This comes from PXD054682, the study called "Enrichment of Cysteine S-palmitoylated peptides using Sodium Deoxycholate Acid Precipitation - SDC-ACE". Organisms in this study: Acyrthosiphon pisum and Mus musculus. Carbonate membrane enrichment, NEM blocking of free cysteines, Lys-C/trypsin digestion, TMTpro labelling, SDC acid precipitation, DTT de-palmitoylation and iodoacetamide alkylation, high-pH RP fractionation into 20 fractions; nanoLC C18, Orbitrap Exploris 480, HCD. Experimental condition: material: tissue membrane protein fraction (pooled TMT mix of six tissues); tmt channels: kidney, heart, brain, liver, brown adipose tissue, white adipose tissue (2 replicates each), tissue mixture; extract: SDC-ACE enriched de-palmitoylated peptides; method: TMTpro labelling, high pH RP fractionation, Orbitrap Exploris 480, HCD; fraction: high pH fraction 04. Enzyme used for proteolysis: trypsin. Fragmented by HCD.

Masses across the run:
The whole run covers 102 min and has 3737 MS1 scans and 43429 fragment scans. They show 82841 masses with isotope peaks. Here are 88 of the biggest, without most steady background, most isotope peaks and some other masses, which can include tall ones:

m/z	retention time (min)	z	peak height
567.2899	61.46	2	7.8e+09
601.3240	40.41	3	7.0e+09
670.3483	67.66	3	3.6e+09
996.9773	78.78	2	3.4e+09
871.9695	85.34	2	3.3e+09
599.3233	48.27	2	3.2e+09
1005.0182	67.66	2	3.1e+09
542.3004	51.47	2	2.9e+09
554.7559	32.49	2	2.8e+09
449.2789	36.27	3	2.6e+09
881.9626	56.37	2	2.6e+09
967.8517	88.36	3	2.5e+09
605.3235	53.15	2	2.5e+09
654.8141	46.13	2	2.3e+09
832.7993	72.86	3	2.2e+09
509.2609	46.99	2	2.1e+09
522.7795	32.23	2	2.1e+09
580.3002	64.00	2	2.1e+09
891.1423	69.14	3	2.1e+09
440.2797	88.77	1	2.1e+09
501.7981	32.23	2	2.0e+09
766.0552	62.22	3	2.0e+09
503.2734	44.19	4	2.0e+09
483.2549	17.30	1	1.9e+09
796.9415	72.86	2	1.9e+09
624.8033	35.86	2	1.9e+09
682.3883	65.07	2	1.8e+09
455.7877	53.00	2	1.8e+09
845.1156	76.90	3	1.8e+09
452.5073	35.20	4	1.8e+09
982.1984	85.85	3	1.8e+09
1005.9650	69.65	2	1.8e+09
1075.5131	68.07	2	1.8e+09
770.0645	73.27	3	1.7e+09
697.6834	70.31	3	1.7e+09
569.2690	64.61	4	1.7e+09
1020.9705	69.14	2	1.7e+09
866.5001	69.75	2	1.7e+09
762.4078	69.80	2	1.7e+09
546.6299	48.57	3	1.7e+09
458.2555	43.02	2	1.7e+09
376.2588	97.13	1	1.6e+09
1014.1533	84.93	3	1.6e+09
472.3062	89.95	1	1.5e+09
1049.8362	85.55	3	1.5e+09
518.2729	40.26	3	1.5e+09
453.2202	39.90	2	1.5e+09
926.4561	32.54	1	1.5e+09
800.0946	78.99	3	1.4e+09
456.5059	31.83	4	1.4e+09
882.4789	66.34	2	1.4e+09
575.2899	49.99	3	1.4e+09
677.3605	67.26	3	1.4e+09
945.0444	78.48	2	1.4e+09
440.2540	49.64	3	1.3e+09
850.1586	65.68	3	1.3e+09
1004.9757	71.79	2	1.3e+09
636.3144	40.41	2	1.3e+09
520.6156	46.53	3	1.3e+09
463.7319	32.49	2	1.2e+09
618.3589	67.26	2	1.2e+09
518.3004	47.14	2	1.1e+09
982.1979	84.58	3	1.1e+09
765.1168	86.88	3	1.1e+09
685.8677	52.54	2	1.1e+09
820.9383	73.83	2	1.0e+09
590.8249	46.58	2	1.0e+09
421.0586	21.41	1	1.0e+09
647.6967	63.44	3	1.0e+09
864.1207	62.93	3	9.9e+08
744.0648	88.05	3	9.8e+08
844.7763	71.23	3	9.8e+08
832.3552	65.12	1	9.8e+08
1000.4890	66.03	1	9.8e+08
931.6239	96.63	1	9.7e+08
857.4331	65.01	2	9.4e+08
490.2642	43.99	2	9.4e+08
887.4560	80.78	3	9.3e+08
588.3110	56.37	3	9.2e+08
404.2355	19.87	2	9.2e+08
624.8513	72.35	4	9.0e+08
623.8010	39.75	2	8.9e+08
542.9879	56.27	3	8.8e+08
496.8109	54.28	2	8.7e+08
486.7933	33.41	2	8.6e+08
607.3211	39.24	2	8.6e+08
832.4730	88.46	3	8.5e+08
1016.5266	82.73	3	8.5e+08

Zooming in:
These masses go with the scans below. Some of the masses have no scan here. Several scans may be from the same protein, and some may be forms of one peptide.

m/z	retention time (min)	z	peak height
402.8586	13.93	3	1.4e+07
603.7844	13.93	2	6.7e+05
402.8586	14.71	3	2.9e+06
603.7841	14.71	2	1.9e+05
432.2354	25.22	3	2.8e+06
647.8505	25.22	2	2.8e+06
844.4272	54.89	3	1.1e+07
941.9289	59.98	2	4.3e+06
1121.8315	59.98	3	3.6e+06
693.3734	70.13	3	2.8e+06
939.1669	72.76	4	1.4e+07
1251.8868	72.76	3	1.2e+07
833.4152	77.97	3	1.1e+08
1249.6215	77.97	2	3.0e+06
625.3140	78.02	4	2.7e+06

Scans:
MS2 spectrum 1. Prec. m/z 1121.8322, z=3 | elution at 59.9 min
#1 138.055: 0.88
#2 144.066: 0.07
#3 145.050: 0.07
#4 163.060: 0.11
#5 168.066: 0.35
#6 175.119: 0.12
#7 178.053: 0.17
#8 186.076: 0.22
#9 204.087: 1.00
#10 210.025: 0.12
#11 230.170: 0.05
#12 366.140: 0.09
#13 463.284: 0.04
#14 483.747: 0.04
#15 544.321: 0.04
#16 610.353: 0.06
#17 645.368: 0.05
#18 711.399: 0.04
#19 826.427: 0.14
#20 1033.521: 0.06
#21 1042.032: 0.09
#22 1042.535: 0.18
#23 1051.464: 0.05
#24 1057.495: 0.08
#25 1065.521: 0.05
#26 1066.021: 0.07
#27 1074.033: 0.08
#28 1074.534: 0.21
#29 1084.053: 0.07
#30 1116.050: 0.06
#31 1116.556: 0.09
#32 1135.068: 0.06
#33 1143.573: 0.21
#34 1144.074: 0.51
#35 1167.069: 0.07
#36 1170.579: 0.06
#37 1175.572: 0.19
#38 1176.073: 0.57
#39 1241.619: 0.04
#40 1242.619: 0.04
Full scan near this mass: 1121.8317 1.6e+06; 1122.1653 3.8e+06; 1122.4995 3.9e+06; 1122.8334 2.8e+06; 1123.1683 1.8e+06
Identified fragments: {"138.055": "oxonium HexNAc fragment", "144.066": "oxonium HexNAc fragment", "168.066": "oxonium HexNAc-2H2O", "175.119": "y1", "186.076": "oxonium HexNAc-H2O", "204.087": "oxonium HexNAc", "366.140": "oxonium HexHexNAc", "463.284": "b2", "544.321": "y4", "610.353": "b3", "645.368": "y5", "711.399": "b4", "826.427": "b5", "1057.495": "b7", "1074.033": "Y0++", "1170.579": "b8", "1175.572": "Y1++", "1241.619": "b9", "1242.619": "b9 isotope"}
Assignment: [TMTpro]-GTFTDC[Carbamidomethyl]ALAN[Glycan:HexNAc2Hex5]M[Oxidation]TQQIR
Confidence: 90%

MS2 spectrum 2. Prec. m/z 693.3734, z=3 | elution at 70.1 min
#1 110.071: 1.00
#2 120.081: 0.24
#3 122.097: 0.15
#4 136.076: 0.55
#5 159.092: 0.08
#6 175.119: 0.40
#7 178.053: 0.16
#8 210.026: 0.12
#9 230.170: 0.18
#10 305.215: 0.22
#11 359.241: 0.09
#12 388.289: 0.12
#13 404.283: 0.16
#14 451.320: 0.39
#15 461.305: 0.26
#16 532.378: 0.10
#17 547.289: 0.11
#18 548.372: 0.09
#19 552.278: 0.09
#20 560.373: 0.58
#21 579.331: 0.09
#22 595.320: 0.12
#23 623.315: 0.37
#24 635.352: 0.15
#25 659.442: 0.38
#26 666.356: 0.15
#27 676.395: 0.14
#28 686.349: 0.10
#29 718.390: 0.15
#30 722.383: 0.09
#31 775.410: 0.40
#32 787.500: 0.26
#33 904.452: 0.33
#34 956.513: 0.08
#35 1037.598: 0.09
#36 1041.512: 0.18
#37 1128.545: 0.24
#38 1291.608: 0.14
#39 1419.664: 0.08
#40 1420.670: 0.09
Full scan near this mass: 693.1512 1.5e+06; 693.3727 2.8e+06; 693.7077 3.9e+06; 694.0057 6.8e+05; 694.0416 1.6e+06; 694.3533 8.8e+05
Identified fragments: {"110.071": "immonium H", "120.081": "immonium F", "136.076": "immonium Y", "175.119": "y1", "305.215": "cleaved tag", "359.241": "y3", "404.283": "b1", "461.305": "b2", "532.378": "a3", "560.373": "b3", "635.352": "y5", "659.442": "b4", "718.390": "y6", "722.383": "b11++", "775.410": "y7", "787.500": "b5", "904.452": "y8", "1037.598": "b7", "1041.512": "y9", "1128.545": "y10", "1291.608": "y11", "1419.664": "y12", "1420.670": "y12 isotope"}
Assignment: [TMTpro]-VGVVQYSHEGT[Dehydrated]FEAIR
Confidence: 90%

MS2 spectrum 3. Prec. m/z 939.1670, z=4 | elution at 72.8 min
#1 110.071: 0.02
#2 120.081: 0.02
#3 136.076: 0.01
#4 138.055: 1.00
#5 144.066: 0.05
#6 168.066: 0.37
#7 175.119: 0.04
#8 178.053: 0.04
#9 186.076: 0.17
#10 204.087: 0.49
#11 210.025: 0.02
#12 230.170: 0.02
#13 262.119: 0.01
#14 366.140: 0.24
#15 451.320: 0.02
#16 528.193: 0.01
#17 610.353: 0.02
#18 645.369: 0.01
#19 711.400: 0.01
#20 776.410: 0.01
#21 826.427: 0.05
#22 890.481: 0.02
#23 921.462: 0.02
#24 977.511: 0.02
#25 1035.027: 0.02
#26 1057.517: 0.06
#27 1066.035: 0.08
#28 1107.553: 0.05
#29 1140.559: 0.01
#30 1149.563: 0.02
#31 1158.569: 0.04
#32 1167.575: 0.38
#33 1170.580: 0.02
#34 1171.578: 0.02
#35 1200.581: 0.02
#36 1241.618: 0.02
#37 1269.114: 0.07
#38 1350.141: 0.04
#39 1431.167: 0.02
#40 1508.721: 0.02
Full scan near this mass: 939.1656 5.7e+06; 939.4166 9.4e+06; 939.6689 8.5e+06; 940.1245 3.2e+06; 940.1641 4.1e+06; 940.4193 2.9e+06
Identified fragments: {"120.081": "immonium F", "138.055": "oxonium HexNAc fragment", "144.066": "oxonium HexNAc fragment", "168.066": "oxonium HexNAc-2H2O", "175.119": "y1", "186.076": "oxonium HexNAc-H2O", "204.087": "oxonium HexNAc", "366.140": "oxonium HexHexNAc", "528.193": "oxonium Hex2HexNAc", "610.353": "b3", "645.369": "y5", "711.400": "b4", "776.410": "y6", "826.427": "b5", "1066.035": "Y0++", "1167.575": "Y1++", "1170.580": "b8", "1171.578": "b8 isotope", "1241.618": "b9", "1269.114": "Y2++", "1350.141": "Y3++", "1431.167": "Y4++"}
Assignment: [TMTpro]-GTFTDC[Carbamidomethyl]ALAN[Glycan:HexNAc4Hex5]MTQQIR
Confidence: 90%

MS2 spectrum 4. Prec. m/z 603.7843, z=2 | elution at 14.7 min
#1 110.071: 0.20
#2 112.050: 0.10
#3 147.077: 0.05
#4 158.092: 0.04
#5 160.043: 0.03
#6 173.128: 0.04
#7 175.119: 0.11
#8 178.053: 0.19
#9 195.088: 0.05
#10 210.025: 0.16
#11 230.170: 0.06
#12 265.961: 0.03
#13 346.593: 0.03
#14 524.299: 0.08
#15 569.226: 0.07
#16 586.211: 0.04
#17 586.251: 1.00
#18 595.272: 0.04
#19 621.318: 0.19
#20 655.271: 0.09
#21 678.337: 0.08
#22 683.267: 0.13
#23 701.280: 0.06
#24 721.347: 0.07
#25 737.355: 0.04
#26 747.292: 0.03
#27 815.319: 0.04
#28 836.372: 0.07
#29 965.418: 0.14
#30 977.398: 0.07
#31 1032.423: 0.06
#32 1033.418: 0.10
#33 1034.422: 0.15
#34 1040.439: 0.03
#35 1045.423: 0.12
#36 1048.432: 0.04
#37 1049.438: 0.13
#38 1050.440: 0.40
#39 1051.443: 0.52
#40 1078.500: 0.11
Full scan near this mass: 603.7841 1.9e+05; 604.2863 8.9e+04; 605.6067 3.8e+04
Identified fragments: {"110.071": "immonium H", "158.092": "y1-NH3", "175.119": "y1", "569.226": "y5-NH3", "586.251": "y5", "595.272": "p-NH3++", "621.318": "b4", "678.337": "b5", "683.267": "y6-H2O", "701.280": "y6", "815.319": "y8"}
Assignment: [TMTpro]-SGGDGHC[Carbamidomethyl]GR
Confidence: 98%

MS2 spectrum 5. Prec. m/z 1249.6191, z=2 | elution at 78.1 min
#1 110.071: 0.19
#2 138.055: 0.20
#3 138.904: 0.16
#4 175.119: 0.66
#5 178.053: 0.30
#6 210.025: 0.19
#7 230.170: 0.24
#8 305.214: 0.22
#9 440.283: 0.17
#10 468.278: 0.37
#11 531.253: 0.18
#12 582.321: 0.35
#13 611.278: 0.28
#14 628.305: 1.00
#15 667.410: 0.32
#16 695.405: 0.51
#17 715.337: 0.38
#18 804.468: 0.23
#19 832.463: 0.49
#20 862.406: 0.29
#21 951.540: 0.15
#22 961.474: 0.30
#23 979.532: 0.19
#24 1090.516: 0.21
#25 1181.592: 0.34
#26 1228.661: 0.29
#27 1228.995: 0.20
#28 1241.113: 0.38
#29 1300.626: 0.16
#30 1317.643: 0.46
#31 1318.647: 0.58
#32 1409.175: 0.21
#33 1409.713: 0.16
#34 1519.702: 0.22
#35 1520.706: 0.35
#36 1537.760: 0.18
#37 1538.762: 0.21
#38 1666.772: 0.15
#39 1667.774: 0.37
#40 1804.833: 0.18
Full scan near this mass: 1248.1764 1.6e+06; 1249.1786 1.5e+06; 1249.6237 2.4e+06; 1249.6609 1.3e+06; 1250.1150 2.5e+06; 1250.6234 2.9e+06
Identified fragments: {"110.071": "immonium H", "175.119": "y1", "305.214": "cleaved tag", "440.283": "a1", "468.278": "b1", "531.253": "y5", "582.321": "b3", "611.278": "y6-NH3", "628.305": "y6", "667.410": "a4", "695.405": "b4", "715.337": "y7", "804.468": "a5", "832.463": "b5", "862.406": "y8", "951.540": "a6", "961.474": "y9", "979.532": "b6", "1090.516": "y10", "1181.592": "b8", "1241.113": "p-NH3++", "1300.626": "y12-NH3", "1317.643": "y12", "1318.647": "y12 isotope", "1519.702": "y14", "1520.706": "y14 isotope", "1537.760": "b11", "1538.762": "b11 isotope", "1666.772": "y15"}
Assignment: [TMTpro]-YGGLHFSDQVEVFSPPGSDR
Confidence: 99%

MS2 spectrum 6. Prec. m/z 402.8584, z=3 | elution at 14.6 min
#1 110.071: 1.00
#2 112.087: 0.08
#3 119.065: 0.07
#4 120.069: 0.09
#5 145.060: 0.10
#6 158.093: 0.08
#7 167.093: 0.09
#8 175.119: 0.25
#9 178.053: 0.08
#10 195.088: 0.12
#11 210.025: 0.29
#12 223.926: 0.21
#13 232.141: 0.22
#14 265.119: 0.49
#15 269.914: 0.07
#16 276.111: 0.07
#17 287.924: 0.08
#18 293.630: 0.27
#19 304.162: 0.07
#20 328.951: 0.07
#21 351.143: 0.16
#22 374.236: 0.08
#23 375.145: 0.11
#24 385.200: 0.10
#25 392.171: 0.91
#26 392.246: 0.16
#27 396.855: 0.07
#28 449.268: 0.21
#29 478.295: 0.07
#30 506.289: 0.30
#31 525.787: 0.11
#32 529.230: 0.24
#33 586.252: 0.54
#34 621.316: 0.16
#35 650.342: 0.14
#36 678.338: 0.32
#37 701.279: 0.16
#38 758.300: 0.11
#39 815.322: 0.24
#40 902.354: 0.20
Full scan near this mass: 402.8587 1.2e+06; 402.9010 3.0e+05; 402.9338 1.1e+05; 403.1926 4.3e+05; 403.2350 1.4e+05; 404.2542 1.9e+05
Same neutral mass as scan 4, in a different charge state and at about the same time. Shared peaks include that scan's b4, b5, y1, y5, y6 and y8.
Identified fragments: {"110.071": "immonium H", "112.087": "immonium R-NH3", "158.093": "y1-NH3", "167.093": "GH-CO internal", "175.119": "y1", "195.088": "GH internal", "232.141": "y2", "265.119": "y4++", "293.630": "y5++", "351.143": "y6++", "375.145": "y3-NH3", "392.171": "y3", "392.246": "b1", "396.855": "p-H2O+++", "449.268": "b2", "478.295": "a3", "506.289": "b3", "529.230": "y4", "586.252": "y5", "621.316": "b4", "650.342": "a5", "678.338": "b5", "701.279": "y6", "758.300": "y7", "815.322": "y8"}
Assignment: [TMTpro]-SGGDGHC[Carbamidomethyl]GR
Confidence: 99%

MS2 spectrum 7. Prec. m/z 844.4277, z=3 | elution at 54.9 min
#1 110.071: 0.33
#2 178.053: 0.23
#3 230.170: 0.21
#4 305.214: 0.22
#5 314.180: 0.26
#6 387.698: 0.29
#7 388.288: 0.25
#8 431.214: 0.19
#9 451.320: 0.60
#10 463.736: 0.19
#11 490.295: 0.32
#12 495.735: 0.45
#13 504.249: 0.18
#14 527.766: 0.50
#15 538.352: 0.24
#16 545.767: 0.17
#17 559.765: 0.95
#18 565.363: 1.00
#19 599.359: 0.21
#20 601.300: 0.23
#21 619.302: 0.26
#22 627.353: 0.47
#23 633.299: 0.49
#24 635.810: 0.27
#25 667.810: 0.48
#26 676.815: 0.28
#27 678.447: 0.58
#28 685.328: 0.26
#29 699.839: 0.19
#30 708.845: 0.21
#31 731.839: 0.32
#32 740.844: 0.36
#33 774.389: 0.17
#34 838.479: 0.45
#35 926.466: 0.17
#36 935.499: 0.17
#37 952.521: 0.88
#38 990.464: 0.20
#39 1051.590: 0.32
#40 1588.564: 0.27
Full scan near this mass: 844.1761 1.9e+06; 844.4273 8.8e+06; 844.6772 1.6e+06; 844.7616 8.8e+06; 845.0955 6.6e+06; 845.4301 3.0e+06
Identified fragments: {"110.071": "immonium H", "305.214": "cleaved tag", "314.180": "b3++", "387.698": "b4++", "431.214": "b5++", "451.320": "y1", "490.295": "b2", "495.735": "b6++", "559.765": "b7++", "565.363": "y2", "599.359": "a3", "627.353": "b3", "633.299": "b8++", "667.810": "b9-H2O++", "676.815": "b9++", "678.447": "y3", "731.839": "b10-H2O++", "740.844": "b10++", "774.389": "b4", "838.479": "y4", "926.466": "b6-CH4SO", "935.499": "y5-NH3", "952.521": "y5", "990.464": "b6", "1051.590": "y6"}
Assignment: [TMTpro]-GQHM[Oxidation]SEQFSQVNC[Carbamidomethyl]LNK[TMTpro]
Confidence: 99%

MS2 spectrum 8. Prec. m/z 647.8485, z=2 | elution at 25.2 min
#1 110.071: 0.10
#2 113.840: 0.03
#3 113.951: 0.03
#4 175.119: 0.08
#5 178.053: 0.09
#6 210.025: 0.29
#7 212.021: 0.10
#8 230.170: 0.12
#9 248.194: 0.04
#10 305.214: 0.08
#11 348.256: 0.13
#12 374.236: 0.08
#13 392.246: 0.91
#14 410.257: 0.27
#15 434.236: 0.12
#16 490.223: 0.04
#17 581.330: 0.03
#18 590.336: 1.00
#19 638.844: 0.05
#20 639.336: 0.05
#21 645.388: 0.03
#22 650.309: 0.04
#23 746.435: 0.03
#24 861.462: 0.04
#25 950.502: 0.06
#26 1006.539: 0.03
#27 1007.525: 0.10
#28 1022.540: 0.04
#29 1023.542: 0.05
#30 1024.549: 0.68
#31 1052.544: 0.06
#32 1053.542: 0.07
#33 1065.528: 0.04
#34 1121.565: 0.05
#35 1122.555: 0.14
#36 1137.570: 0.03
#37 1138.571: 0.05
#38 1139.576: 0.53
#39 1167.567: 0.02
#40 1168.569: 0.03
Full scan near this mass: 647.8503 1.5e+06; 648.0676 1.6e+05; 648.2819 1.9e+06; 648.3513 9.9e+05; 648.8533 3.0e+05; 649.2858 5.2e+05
Identified fragments: {"175.119": "y1", "305.214": "cleaved tag", "434.236": "y4", "581.330": "y8-H2O++", "590.336": "y8++", "638.844": "p-H2O++", "639.336": "p-NH3++", "645.388": "b3", "650.309": "y6", "746.435": "PK[TMTpro]SE internal", "861.462": "b5"}
Assignment: DPK[TMTpro]SETGTR
Confidence: 95%

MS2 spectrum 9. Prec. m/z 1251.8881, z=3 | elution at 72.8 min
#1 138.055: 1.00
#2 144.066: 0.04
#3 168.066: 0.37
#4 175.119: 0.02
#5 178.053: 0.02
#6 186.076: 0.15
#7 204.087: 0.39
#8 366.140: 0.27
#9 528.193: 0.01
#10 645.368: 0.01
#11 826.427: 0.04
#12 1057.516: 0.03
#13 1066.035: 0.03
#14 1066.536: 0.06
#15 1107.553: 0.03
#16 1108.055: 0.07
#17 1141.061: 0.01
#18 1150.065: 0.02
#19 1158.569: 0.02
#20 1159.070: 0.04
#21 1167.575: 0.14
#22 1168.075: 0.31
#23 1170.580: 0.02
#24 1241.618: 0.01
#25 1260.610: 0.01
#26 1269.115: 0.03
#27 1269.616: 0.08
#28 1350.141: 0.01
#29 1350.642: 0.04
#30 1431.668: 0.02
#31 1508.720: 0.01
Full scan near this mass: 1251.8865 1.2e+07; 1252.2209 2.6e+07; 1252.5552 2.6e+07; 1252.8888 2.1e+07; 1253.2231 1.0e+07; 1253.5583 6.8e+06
Identified fragments: {"138.055": "oxonium HexNAc fragment", "144.066": "oxonium HexNAc fragment", "168.066": "oxonium HexNAc-2H2O", "175.119": "y1", "186.076": "oxonium HexNAc-H2O", "204.087": "oxonium HexNAc", "366.140": "oxonium HexHexNAc", "528.193": "oxonium Hex2HexNAc", "645.368": "y5", "826.427": "b5", "1066.035": "Y0++", "1066.536": "Y0++ isotope", "1167.575": "Y1++", "1168.075": "Y1++ isotope", "1170.580": "b8", "1241.618": "b9", "1269.115": "Y2++", "1269.616": "Y2++ isotope", "1350.141": "Y3++"}
Assignment: [TMTpro]-GTFTDC[Carbamidomethyl]ALAN[Glycan:HexNAc4Hex5]MTQQIR
Confidence: 90%

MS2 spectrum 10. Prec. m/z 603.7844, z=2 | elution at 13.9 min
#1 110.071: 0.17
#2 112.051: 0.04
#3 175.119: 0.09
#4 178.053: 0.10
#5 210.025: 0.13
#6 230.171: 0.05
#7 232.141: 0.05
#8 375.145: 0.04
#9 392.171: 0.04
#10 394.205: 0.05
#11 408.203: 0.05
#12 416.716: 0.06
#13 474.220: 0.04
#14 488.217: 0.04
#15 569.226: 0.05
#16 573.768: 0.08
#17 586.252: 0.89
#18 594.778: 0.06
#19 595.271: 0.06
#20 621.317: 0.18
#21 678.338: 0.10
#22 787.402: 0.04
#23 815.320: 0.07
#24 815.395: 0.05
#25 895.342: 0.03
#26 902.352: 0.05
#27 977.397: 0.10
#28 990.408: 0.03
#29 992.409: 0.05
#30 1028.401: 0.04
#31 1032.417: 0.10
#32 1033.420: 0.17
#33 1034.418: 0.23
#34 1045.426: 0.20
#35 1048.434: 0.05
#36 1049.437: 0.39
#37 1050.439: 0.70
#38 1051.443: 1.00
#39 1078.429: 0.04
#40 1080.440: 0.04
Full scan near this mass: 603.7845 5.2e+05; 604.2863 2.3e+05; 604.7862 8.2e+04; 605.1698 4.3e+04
Same precursor as scan 4. Shared peaks include scan 4's b4, b5, y1, y5 and y8.
Identified fragments: {"110.071": "immonium H", "175.119": "y1", "232.141": "y2", "375.145": "y3-NH3", "392.171": "y3", "408.203": "b6++", "488.217": "b7++", "569.226": "y5-NH3", "586.252": "y5", "594.778": "p-H2O++", "595.271": "p-NH3++", "621.317": "b4", "678.338": "b5", "787.402": "a6", "815.320": "y8", "815.395": "b6"}
Assignment: [TMTpro]-SGGDGHC[Carbamidomethyl]GR
Confidence: 99%

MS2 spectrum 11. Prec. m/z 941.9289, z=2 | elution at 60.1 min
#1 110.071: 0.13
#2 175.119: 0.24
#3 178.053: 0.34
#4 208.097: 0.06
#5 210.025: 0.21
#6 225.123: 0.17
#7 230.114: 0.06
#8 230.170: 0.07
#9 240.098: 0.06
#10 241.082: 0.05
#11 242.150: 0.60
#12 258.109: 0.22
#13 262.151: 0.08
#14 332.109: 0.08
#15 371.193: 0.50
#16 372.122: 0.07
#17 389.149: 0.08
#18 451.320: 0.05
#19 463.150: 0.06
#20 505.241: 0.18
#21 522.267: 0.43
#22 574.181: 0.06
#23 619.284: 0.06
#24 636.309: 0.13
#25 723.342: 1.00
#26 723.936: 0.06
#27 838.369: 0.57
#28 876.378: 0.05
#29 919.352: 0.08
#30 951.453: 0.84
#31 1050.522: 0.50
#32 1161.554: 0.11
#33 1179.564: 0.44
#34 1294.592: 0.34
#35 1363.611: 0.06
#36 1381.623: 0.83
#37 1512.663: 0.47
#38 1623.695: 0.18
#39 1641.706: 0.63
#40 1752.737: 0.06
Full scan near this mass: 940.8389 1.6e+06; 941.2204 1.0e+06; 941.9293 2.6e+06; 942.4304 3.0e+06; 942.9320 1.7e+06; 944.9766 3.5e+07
Identified fragments: {"175.119": "y1", "225.123": "b2-NH3", "230.114": "QE-CO internal", "240.098": "QE-H2O internal", "242.150": "b2", "258.109": "QE internal", "262.151": "y2", "332.109": "SDE internal", "371.193": "b3", "389.149": "QEM internal", "463.150": "EMSD internal", "505.241": "y4-NH3", "522.267": "y4", "619.284": "y5-NH3", "636.309": "y5", "723.342": "y6", "838.369": "y7", "876.378": "y15-H2O++", "951.453": "y8", "1050.522": "y9", "1161.554": "y10-H2O", "1179.564": "y10", "1294.592": "y11", "1363.611": "y12-H2O", "1381.623": "y12", "1512.663": "y13", "1623.695": "y14-H2O", "1641.706": "y14", "1752.737": "y15-NH3"}
Assignment: IQEMSDEVLDSNPYSR
Confidence: 99%

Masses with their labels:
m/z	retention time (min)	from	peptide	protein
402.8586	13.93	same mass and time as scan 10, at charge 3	[TMTpro]-SGGDGHC[Carbamidomethyl]GR	Uba5
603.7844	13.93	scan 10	[TMTpro]-SGGDGHC[Carbamidomethyl]GR	Uba5
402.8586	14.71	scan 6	[TMTpro]-SGGDGHC[Carbamidomethyl]GR	Uba5
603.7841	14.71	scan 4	[TMTpro]-SGGDGHC[Carbamidomethyl]GR	Uba5
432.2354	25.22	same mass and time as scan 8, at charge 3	DPK[TMTpro]SETGTR	Col6a2
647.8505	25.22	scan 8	DPK[TMTpro]SETGTR	Col6a2
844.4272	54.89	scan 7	[TMTpro]-GQHM[Oxidation]SEQFSQVNC[Carbamidomethyl]LNK[TMTpro]	Gstt2
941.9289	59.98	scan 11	IQEMSDEVLDSNPYSR	Uba5
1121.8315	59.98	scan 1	[TMTpro]-GTFTDC[Carbamidomethyl]ALAN[Glycan:HexNAc2Hex5]M[Oxidation]TQQIR	Col6a2
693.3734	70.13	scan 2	[TMTpro]-VGVVQYSHEGT[Dehydrated]FEAIR	Col6a2
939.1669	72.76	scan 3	[TMTpro]-GTFTDC[Carbamidomethyl]ALAN[Glycan:HexNAc4Hex5]MTQQIR	Col6a2
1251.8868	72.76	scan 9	[TMTpro]-GTFTDC[Carbamidomethyl]ALAN[Glycan:HexNAc4Hex5]MTQQIR	Col6a2
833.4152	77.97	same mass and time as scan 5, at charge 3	[TMTpro]-YGGLHFSDQVEVFSPPGSDR	Col6a2
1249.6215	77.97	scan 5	[TMTpro]-YGGLHFSDQVEVFSPPGSDR	Col6a2
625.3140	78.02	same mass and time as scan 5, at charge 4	[TMTpro]-YGGLHFSDQVEVFSPPGSDR	Col6a2

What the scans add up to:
- Scans 1, 2, 3, 5, 8 and 9: 4 peptides of Collagen alpha-2(VI) chain (Col6a2, Q02788). These scans cover residues 111-130, 146-161 and 666-690 of its 1034 residues.
- Scans 4, 6, 10 and 11: 2 peptides of Ubiquitin-like modifier-activating enzyme 5 (Uba5, Q8VE47). These scans cover residues 27-35 and 38-53 of its 403 residues.